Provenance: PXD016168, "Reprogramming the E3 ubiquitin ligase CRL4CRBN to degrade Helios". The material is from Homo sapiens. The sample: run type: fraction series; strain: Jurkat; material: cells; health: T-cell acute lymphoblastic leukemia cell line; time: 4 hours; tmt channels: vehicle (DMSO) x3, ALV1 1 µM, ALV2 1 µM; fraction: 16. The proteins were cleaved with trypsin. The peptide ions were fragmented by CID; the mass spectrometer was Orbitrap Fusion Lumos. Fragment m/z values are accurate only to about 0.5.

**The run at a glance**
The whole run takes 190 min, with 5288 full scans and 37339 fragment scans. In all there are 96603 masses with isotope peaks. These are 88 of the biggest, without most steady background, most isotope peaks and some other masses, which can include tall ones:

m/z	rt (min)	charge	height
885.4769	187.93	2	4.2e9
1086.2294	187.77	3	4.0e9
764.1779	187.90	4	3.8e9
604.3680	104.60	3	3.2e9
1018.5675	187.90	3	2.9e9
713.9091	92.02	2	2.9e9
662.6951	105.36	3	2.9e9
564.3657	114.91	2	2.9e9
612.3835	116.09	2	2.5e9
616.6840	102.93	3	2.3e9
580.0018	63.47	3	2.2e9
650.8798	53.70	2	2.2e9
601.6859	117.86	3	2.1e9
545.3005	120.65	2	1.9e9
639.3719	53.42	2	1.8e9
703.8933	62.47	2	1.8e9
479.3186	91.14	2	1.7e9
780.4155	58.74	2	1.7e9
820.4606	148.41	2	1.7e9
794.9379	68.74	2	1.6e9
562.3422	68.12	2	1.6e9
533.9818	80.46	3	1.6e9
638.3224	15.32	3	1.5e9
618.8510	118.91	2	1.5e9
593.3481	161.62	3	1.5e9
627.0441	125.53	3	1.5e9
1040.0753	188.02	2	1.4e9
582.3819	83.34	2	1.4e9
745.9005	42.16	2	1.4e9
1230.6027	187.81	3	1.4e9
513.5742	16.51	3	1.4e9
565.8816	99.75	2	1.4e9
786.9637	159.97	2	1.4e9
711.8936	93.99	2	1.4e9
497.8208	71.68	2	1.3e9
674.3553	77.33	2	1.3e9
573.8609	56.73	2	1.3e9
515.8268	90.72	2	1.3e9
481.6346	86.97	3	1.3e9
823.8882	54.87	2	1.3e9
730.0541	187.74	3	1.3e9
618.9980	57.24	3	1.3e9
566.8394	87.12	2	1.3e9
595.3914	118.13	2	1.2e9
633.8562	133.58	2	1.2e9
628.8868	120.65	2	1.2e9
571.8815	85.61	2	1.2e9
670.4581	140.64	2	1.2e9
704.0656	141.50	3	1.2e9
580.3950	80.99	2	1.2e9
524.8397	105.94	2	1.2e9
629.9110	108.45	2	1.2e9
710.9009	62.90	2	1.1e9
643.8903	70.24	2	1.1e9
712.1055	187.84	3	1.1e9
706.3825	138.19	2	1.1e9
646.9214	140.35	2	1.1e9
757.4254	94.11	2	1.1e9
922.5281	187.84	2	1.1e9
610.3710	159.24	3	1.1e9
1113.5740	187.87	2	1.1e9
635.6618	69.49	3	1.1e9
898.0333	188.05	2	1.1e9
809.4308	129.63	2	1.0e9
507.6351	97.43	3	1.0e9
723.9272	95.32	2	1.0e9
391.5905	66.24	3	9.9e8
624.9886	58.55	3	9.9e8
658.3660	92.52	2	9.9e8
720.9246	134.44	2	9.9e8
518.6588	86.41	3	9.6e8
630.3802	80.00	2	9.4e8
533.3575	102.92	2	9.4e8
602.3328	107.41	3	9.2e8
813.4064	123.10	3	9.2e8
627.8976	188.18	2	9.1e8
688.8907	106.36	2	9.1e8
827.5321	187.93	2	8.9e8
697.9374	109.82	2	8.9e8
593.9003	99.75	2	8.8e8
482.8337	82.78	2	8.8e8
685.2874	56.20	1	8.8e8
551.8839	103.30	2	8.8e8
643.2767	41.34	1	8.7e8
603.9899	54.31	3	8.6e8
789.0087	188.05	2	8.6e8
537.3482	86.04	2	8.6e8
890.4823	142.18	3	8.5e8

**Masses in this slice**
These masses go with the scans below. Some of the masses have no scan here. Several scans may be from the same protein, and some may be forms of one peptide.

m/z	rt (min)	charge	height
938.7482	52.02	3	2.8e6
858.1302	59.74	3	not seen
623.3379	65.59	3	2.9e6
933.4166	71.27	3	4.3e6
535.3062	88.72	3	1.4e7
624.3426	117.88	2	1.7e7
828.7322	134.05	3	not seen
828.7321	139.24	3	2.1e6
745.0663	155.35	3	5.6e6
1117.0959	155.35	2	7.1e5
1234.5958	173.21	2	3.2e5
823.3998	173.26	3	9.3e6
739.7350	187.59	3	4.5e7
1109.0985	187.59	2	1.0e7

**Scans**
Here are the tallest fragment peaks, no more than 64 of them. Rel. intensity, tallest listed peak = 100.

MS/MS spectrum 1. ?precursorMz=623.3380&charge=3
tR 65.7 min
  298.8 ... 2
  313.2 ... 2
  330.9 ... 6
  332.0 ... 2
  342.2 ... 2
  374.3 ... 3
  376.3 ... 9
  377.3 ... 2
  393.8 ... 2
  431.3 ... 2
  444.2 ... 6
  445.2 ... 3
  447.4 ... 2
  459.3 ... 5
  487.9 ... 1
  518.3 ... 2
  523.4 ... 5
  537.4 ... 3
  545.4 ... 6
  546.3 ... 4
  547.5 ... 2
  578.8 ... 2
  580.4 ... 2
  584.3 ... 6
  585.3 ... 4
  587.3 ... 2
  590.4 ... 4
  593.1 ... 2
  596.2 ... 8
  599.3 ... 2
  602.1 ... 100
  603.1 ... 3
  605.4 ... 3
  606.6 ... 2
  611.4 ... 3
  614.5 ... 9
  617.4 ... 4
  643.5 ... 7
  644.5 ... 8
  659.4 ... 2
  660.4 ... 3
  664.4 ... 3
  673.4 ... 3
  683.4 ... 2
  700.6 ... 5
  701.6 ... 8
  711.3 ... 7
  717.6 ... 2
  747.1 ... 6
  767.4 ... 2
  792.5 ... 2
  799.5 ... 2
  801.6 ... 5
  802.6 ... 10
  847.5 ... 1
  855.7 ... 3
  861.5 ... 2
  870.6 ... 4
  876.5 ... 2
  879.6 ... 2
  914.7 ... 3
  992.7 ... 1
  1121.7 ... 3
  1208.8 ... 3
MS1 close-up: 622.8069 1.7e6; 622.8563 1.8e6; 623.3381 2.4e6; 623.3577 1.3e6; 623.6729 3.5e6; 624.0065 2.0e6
Labelled peaks: no ion series assigned
Candidate sequences: no confident match

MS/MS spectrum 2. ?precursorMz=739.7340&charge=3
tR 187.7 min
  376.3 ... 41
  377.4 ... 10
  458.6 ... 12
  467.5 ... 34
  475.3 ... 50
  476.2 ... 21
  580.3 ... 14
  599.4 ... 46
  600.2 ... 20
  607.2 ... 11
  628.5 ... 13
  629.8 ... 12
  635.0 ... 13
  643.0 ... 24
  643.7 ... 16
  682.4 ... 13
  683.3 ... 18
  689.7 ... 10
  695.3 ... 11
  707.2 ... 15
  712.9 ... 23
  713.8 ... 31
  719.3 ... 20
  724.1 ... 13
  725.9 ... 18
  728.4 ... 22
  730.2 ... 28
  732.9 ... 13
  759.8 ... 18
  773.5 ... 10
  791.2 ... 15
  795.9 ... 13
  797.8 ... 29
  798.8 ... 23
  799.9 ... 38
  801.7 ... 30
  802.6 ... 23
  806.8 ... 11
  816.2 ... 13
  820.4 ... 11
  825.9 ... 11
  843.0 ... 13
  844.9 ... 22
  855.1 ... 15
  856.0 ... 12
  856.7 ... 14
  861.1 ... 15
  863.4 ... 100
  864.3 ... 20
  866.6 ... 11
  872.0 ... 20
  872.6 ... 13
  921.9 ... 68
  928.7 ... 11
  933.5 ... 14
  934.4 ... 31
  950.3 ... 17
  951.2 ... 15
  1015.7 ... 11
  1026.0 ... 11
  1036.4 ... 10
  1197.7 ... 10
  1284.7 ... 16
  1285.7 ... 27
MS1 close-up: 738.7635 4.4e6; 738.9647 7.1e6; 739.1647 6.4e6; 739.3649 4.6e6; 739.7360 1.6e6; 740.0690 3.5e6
Labelled peaks: 376.3: y1 +K[TMT6plex], 475.3: y2 +V, 933.5: y6, 467.5: y6++, 689.7: y10++, 795.9: y12++ +PD, 844.9: y13++ +V, 628.5: b3 +[TMT6plex]-LWV, 1197.7: b8, 599.4: b8++, 1284.7: b9 +S, 643.0: b9++, 806.8: b12++ +PET, 872.0: b13++ +M, 921.9: b14++ +V, 377.4: y1 isotope, 476.2: y2 isotope
Candidate sequences:
#1 [TMT6plex]-LWVPDEEVSPETMVK[TMT6plex] 0.99
Protein: Sister chromatid cohesion protein PDS5 homolog B (PDS5B, Q9NTI5)

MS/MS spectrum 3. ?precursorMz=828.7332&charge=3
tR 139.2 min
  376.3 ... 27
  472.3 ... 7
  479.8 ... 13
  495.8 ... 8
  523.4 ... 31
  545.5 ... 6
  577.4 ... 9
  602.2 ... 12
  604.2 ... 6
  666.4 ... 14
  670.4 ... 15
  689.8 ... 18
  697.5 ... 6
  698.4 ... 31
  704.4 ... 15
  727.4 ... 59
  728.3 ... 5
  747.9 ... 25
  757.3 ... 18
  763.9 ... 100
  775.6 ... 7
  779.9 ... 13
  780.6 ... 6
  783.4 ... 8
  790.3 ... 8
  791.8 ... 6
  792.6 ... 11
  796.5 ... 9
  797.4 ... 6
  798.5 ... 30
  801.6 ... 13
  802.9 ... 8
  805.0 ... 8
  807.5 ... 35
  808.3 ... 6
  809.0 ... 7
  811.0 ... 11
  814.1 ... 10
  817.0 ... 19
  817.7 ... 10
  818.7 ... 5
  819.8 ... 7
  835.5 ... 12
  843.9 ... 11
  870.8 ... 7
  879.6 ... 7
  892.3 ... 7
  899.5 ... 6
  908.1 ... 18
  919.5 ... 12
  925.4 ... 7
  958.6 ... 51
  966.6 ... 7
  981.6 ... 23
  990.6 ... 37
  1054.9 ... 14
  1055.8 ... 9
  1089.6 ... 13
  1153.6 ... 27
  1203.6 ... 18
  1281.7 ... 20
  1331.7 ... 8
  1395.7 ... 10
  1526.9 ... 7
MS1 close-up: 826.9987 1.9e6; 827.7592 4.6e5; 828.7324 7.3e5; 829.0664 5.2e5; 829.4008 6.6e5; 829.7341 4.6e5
Labelled peaks: 376.3: y1 +K[TMT6plex], 523.4: y2 +F, 670.4: y3 +M[Oxidation], 727.4: y4 +G, 798.5: y5 +A, 958.6: y6 +C[Carbamidomethyl], 479.8: y6++, 1089.6: y7 +M, 1203.6: y8 +N, 602.2: y8++, 1331.7: y9 +Q, 666.4: y9++, 747.9: y10++ +Y, 783.4: y11++ +A, 472.3: b2 +[TMT6plex]-EI, 704.4: b4 +TM, 919.5: b6 +SQ, 990.6: b7 +A, 495.8: b7++, 1153.6: b8 +Y, 577.4: b8++, 1281.7: b9 +Q, 1395.7: b10 +N, 698.4: b10++, 1526.9: b11 +M, 763.9: b11++, 843.9: b12++ +C[Carbamidomethyl], 879.6: b13++ +A, 908.1: b14++ +G, 981.6: b15++ +M[Oxidation], 780.6: y5-H2O, 728.3: y4 isotope
Candidate sequences:
#1 [TMT6plex]-EITMSQAYQNMC[Carbamidomethyl]AGM[Oxidation]FK[TMT6plex] 0.99
Protein: N-alpha-acetyltransferase 35, NatC auxiliary subunit (NAA35, Q5VZE5)

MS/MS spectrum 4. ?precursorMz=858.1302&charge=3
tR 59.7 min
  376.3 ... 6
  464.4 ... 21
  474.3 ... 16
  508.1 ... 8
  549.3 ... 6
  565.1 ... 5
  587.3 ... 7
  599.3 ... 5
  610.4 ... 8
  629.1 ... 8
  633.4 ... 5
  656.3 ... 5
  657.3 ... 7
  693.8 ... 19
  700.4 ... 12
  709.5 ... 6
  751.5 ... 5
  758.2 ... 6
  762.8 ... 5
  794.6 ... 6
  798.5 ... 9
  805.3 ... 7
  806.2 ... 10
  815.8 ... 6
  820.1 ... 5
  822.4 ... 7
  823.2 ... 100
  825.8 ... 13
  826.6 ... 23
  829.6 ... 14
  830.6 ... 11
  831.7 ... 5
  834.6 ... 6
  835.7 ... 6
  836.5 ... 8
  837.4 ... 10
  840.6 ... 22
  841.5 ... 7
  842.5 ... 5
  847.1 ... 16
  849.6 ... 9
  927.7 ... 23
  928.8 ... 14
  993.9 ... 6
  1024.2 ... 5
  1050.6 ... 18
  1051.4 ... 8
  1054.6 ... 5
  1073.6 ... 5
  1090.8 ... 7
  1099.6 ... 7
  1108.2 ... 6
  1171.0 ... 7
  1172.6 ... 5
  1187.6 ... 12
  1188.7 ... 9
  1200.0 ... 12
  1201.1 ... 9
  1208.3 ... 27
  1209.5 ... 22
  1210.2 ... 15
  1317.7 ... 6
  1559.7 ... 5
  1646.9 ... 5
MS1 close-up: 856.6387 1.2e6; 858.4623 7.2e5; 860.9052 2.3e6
Labelled peaks: 376.3: y1 +K[TMT6plex], 830.6: y3 +PK[TMT6plex], 927.7: y4 +P, 464.4: y4++, 508.1: y5++ +S, 565.1: y6++ +N, 629.1: y7++ +Q, 693.8: y8++ +E, 815.8: y10++ +ED, 474.3: b2 +[TMT6plex]-ED, 587.3: b3 +I, 700.4: b4 +L, 829.6: b5 +E, 1187.6: b8 +NED, 823.2: b12++, 1054.6: b7-H2O, 831.7: y3 isotope, 928.8: y4 isotope, 1188.7: b8 isotope
Candidate sequences:
#1 [TMT6plex]-EDILENEDEQNSPPK[TMT6plex]K[TMT6plex] 0.99
Protein: Sister chromatid cohesion protein PDS5 homolog B (PDS5B, Q9NTI5)

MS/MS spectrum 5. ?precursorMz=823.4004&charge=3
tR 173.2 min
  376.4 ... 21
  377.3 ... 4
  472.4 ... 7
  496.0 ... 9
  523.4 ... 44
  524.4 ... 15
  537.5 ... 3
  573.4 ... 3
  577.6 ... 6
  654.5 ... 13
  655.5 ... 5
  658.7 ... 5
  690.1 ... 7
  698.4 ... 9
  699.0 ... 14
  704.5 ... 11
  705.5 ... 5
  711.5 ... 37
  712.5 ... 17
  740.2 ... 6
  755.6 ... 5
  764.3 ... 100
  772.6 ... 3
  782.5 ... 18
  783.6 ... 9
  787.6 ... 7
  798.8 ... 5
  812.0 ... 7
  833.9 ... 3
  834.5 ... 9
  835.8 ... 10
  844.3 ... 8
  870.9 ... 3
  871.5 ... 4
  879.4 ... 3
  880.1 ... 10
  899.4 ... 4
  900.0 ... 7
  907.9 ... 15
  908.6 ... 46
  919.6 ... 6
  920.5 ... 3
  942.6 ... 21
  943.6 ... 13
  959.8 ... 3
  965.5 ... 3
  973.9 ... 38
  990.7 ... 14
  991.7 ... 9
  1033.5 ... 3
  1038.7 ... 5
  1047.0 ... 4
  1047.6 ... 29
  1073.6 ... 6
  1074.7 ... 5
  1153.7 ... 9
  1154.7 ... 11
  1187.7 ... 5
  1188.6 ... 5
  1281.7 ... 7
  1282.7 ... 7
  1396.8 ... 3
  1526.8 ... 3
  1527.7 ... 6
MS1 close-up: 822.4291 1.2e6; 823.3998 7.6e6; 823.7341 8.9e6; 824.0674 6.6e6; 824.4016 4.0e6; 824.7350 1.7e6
Relative to scan 3, the neutral mass is about 16.00 Da lighter. The peaks in common include scan 3's b10++, b11, b11++, b12++, b13++, b14++, y1 and y2. Moved by the same mass: scan 3's y3 to 654.5, y4 to 711.5, y5 to 782.5, y6 to 942.6, y7 to 1073.6.
Labelled peaks: 376.4: y1 +K[TMT6plex], 523.4: y2 +F, 654.5: y3 +M, 711.5: y4 +G, 782.5: y5 +A, 942.6: y6 +C[Carbamidomethyl], 1073.6: y7 +M, 1187.7: y8 +N, 740.2: y10++ +YQ, 472.4: b2 +[TMT6plex]-EI, 573.4: b3 +T, 704.5: b4 +M, 919.6: b6 +SQ, 990.7: b7 +A, 496.0: b7++, 1153.7: b8 +Y, 577.6: b8++, 1281.7: b9 +Q, 698.4: b10++ +N, 1526.8: b11 +M, 764.3: b11++, 844.3: b12++ +C[Carbamidomethyl], 879.4: b13++ +A, 907.9: b14++ +G, 377.3: y1 isotope, 524.4: y2 isotope, 655.5: y3 isotope, 705.5: b4 isotope, 712.5: y4 isotope, 783.6: y5 isotope, 920.5: b6 isotope, 943.6: y6 isotope, 991.7: b7 isotope, 1074.7: y7 isotope
Candidate sequences:
#1 [TMT6plex]-EITMSQAYQNMC[Carbamidomethyl]AGMFK[TMT6plex] 0.99
Protein: N-alpha-acetyltransferase 35, NatC auxiliary subunit (NAA35, Q5VZE5)

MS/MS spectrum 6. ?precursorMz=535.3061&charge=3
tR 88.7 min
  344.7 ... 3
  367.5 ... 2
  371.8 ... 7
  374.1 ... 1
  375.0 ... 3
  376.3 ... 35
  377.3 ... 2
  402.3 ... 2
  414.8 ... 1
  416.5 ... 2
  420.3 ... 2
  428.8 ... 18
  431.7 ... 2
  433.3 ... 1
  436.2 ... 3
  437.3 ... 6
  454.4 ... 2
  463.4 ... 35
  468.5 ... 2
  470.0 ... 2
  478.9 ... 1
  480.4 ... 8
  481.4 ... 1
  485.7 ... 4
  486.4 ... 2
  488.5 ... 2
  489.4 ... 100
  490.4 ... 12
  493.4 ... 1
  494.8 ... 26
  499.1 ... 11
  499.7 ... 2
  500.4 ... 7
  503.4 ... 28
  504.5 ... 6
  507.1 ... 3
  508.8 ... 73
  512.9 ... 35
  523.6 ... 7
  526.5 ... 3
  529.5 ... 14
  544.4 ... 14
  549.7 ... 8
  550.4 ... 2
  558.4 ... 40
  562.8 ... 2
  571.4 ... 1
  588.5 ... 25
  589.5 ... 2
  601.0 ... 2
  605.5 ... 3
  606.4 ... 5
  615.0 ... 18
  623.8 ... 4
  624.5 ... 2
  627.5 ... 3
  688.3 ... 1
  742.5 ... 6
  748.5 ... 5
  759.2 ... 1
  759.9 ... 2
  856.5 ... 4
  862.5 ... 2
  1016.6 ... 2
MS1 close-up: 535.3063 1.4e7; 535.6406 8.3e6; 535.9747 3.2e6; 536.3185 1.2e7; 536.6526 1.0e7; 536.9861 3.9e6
Labelled peaks: 376.3: y1 +K[TMT6plex], 489.4: y2 +L, 588.5: y3 +V, 748.5: y4 +C[Carbamidomethyl], 375.0: y4++, 862.5: y5 +N, 562.8: y7++ +FD, 480.4: b2 +[TMT6plex]-LH, 627.5: b3 +F, 742.5: b4 +D, 371.8: b4++, 856.5: b5 +N, 428.8: b5++, 508.8: b6++ +C[Carbamidomethyl], 558.4: b7++ +V, 615.0: b8++ +L, 549.7: b7-H2O++ or b7-NH3++, 529.5: parent-H2O+++, 377.3: y1 isotope, 481.4: b2 isotope, 490.4: y2 isotope, 589.5: y3 isotope
Candidate sequences:
#1 [TMT6plex]-LHFDNC[Carbamidomethyl]VLK[TMT6plex] 0.99
Protein: ATPase family AAA domain-containing protein 3B (ATAD3B, Q5T9A4)

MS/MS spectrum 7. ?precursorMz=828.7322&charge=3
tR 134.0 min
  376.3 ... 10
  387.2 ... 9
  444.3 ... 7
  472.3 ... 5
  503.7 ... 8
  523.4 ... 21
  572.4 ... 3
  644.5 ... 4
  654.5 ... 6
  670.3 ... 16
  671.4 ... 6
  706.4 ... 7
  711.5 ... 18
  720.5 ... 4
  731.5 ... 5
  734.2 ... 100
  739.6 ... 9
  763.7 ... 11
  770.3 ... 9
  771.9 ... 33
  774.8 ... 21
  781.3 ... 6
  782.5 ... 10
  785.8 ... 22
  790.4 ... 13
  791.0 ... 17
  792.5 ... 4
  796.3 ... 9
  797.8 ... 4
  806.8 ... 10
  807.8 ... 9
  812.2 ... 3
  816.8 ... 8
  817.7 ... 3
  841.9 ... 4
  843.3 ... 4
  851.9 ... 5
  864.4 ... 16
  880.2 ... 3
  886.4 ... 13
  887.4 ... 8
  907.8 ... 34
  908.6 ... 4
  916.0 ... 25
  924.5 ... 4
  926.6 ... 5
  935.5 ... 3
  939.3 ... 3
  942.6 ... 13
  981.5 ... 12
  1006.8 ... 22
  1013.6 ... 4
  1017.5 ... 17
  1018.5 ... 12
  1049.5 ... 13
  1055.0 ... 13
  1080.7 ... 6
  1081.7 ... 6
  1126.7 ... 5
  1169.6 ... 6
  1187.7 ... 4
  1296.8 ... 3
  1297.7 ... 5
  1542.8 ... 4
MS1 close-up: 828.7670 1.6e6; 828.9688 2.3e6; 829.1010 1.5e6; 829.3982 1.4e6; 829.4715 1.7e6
Same precursor as scan 3, but 5 min earlier. A modification may sit on another residue here, which would move the fragments between the two sites. Shared peaks include that scan's b2, b15++, y1 and y2.
Labelled peaks: 376.3: y1 +K[TMT6plex], 523.4: y2 +F, 654.5: y3 +M, 711.5: y4 +G, 782.5: y5 +A, 942.6: y6 +C[Carbamidomethyl], 1187.7: y8 +NM, 1006.8: y15++, 472.3: b2 +[TMT6plex]-EI, 720.5: b4 +TM[Oxidation], 935.5: b6 +SQ, 1169.6: b8 +AY, 1297.7: b9 +Q, 706.4: b10++ +N, 1542.8: b11 +M, 771.9: b11++, 851.9: b12++ +C[Carbamidomethyl], 916.0: b14++ +AG, 981.5: b15++ +M, 924.5: y6-H2O, 444.3: a2
Candidate sequences:
#1 [TMT6plex]-EITM[Oxidation]SQAYQNMC[Carbamidomethyl]AGMFK[TMT6plex] 0.99
Protein: N-alpha-acetyltransferase 35, NatC auxiliary subunit (NAA35, Q5VZE5)

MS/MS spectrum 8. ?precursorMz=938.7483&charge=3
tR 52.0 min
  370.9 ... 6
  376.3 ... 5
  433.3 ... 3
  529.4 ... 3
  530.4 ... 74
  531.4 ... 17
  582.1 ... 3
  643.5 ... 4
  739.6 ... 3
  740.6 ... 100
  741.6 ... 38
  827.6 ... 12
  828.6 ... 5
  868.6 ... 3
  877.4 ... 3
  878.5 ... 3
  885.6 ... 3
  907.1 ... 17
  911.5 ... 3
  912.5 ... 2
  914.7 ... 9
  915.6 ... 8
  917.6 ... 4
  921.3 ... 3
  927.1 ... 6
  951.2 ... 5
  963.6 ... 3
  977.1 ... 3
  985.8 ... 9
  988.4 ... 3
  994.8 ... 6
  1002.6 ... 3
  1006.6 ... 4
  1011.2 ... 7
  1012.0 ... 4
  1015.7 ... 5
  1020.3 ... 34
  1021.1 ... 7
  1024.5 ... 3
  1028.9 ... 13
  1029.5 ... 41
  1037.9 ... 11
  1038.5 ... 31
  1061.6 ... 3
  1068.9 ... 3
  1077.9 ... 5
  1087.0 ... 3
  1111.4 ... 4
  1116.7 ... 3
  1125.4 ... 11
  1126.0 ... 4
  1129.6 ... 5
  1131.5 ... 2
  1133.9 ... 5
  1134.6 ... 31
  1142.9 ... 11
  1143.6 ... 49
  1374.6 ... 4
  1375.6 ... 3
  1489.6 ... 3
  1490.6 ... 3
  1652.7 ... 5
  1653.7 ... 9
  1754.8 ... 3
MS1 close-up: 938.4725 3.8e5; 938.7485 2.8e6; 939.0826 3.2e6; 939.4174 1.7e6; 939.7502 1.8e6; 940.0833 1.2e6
Labelled peaks: 376.3: y1 +K[TMT6plex], 433.3: y2 +G, 530.4: y3 +P, 643.5: y4 +L, 740.6: y5 +P, 370.9: y5++, 827.6: y6 +S, 914.7: y7 +S, 1061.6: y8 +M[Oxidation], 582.1: y9++ +T, 907.1: y14++, 1002.6: b9, 1131.5: b10 +E, 1374.6: b12 +NE, 1489.6: b13 +D, 1652.7: b14 +Y, 877.4: b15++ +T, 1037.9: b18++ +M[Oxidation]SS, 1142.9: b20++ +PL, 1028.9: b18-H2O++, 985.8: b17-H2O++ or b17-NH3++, 531.4: y3 isotope, 741.6: y5 isotope, 828.6: y6 isotope, 1375.6: b12 isotope, 1490.6: b13 isotope
Candidate sequences:
#1 LDSSEMDHSENEDYTM[Oxidation]SSPLPGK[TMT6plex] 0.99
Protein: Sister chromatid cohesion protein PDS5 homolog B (PDS5B, Q9NTI5)

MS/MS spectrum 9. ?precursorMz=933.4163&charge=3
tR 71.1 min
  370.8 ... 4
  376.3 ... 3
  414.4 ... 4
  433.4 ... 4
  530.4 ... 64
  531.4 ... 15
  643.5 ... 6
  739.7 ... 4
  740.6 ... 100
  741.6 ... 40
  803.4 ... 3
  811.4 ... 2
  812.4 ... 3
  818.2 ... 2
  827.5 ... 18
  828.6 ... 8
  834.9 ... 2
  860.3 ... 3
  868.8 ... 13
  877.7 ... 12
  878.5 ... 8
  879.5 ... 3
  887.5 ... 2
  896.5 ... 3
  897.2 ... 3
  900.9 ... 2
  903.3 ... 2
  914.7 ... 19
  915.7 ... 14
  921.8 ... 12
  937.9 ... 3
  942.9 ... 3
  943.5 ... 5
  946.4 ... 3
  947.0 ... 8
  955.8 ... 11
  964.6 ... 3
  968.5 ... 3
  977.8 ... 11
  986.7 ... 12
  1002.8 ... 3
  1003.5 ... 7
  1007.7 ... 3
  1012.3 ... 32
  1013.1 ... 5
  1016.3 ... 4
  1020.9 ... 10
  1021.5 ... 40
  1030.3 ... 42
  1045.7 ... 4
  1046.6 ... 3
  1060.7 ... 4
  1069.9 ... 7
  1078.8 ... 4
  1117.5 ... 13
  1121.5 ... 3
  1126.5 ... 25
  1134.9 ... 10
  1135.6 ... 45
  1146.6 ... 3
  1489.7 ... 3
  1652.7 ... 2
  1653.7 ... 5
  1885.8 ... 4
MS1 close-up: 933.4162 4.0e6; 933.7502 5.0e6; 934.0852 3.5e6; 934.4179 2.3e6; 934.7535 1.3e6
Compared with scan 8, this peptide measures about 16.00 Da lighter. Shared peaks include that scan's b15++, y1, y2, y3, y4, y5, y5++ and y7. Shifted by that mass, divided by the ion's charge: that scan's b18++ to 1030.3, b20++ to 1134.9, y8 to 1045.7.
Labelled peaks: 376.3: y1 +K[TMT6plex], 433.4: y2 +G, 530.4: y3 +P, 643.5: y4 +L, 740.6: y5 +P, 370.8: y5++, 414.4: y6++ +S, 914.7: y7 +S, 1045.7: y8 +M, 1146.6: y9 +T, 1489.7: b13, 1652.7: b14 +Y, 877.7: b15++ +T, 986.7: b17++ +MS, 1030.3: b18++ +S, 1078.8: b19++ +P, 1134.9: b20++ +L, 1020.9: b18-H2O++, 887.5: a8, 868.8: b15-H2O++ or b15-NH3++, 977.8: b17-H2O++ or b17-NH3++, 531.4: y3 isotope, 741.6: y5 isotope, 915.7: y7 isotope, 1046.6: y8 isotope
Candidate sequences:
#1 LDSSEMDHSENEDYTMSSPLPGK[TMT6plex] 0.99
Protein: Sister chromatid cohesion protein PDS5 homolog B (PDS5B, Q9NTI5)

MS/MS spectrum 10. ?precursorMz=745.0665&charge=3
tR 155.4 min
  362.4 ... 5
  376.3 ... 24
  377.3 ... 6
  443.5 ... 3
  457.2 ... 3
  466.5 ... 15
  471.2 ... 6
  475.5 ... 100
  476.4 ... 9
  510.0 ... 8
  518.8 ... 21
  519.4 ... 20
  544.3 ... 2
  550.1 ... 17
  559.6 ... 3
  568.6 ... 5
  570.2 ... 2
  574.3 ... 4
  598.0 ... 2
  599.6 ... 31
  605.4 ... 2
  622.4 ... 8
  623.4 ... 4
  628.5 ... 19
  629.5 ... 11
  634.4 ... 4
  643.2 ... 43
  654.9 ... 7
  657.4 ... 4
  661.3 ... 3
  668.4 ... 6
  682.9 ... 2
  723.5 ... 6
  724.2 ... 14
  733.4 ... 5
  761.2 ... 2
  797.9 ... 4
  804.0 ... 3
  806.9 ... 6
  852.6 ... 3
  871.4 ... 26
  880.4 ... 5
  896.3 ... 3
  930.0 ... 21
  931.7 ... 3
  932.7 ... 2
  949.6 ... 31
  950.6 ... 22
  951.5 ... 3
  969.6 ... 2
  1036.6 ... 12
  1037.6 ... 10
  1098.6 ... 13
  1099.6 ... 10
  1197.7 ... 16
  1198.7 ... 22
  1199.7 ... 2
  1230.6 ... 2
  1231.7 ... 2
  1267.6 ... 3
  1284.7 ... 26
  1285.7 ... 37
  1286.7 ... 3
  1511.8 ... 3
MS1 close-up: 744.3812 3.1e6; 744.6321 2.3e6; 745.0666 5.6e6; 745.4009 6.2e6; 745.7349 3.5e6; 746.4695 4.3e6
Relative to scan 2, this peptide measures about 16.00 Da heavier. Recurring here: that scan's b3, b8, b8++, b9, b9++, y1 and y2. Shifted by that mass, divided by the ion's charge: that scan's b14++ to 930.0, y6 to 949.6.
Labelled peaks: 376.3: y1 +K[TMT6plex], 475.5: y2 +V, 622.4: y3 +M[Oxidation], 723.5: y4 +T, 362.4: y4++, 852.6: y5 +E, 949.6: y6 +P, 1036.6: y7 +S, 518.8: y7++, 568.6: y8++ +V, 628.5: b3 +[TMT6plex]-LWV, 969.6: b6 +PDE, 1098.6: b7 +E, 550.1: b7++, 1197.7: b8 +V, 599.6: b8++, 1284.7: b9 +S, 643.2: b9++, 930.0: b14++, 605.4: y3-NH3, 931.7: y6-H2O, 510.0: y7-H2O++, 377.3: y1 isotope, 476.4: y2 isotope, 623.4: y3 isotope, 950.6: y6 isotope, 1099.6: b7 isotope
Candidate sequences:
#1 [TMT6plex]-LWVPDEEVSPETM[Oxidation]VK[TMT6plex] 0.99
Protein: Sister chromatid cohesion protein PDS5 homolog B (PDS5B, Q9NTI5)

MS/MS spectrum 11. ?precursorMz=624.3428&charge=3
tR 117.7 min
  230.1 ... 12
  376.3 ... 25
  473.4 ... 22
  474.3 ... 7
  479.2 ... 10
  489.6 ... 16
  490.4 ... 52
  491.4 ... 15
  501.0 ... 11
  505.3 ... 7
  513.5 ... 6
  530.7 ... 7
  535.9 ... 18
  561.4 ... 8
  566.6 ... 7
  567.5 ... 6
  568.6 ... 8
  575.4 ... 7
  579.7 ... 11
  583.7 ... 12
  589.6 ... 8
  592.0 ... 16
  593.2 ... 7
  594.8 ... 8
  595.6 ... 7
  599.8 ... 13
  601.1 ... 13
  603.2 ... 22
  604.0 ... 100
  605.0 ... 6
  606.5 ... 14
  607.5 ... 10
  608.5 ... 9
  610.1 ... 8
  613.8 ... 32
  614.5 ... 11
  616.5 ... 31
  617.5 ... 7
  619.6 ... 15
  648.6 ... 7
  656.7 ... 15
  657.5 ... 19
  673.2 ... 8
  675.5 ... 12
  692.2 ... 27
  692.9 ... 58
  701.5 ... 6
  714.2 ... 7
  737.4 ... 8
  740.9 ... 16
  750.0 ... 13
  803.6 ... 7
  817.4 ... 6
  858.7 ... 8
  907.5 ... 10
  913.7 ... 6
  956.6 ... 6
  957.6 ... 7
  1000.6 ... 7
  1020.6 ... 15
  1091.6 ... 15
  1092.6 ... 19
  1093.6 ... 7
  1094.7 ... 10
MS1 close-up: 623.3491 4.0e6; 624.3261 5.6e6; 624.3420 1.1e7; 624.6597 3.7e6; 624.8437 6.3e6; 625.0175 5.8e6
Labelled peaks: no ion series assigned
Candidate sequences: unassigned

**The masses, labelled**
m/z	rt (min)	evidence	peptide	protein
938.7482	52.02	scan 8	LDSSEMDHSENEDYTM[Oxidation]SSPLPGK[TMT6plex]	PDS5B
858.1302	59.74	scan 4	[TMT6plex]-EDILENEDEQNSPPK[TMT6plex]K[TMT6plex]	PDS5B
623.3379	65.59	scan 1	no label	-
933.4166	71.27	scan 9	LDSSEMDHSENEDYTMSSPLPGK[TMT6plex]	PDS5B
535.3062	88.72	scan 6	[TMT6plex]-LHFDNC[Carbamidomethyl]VLK[TMT6plex]	ATAD3B
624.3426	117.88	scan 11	no label	-
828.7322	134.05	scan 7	[TMT6plex]-EITM[Oxidation]SQAYQNMC[Carbamidomethyl]AGMFK[TMT6plex]	NAA35
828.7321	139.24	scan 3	[TMT6plex]-EITMSQAYQNMC[Carbamidomethyl]AGM[Oxidation]FK[TMT6plex]	NAA35
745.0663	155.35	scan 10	[TMT6plex]-LWVPDEEVSPETM[Oxidation]VK[TMT6plex]	PDS5B
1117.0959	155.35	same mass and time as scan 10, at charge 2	[TMT6plex]-LWVPDEEVSPETM[Oxidation]VK[TMT6plex]	PDS5B
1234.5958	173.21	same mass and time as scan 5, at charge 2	[TMT6plex]-EITMSQAYQNMC[Carbamidomethyl]AGMFK[TMT6plex]	NAA35
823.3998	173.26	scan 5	[TMT6plex]-EITMSQAYQNMC[Carbamidomethyl]AGMFK[TMT6plex]	NAA35
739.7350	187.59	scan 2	[TMT6plex]-LWVPDEEVSPETMVK[TMT6plex]	PDS5B
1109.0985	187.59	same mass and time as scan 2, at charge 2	[TMT6plex]-LWVPDEEVSPETMVK[TMT6plex]	PDS5B

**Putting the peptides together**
- Scans 2, 4, 8, 9 and 10: 3 peptides of Sister chromatid cohesion protein PDS5 homolog B (PDS5B, Q9NTI5). These scans cover residues 811-825, 1174-1196 and 1272-1287 of its 1447 residues.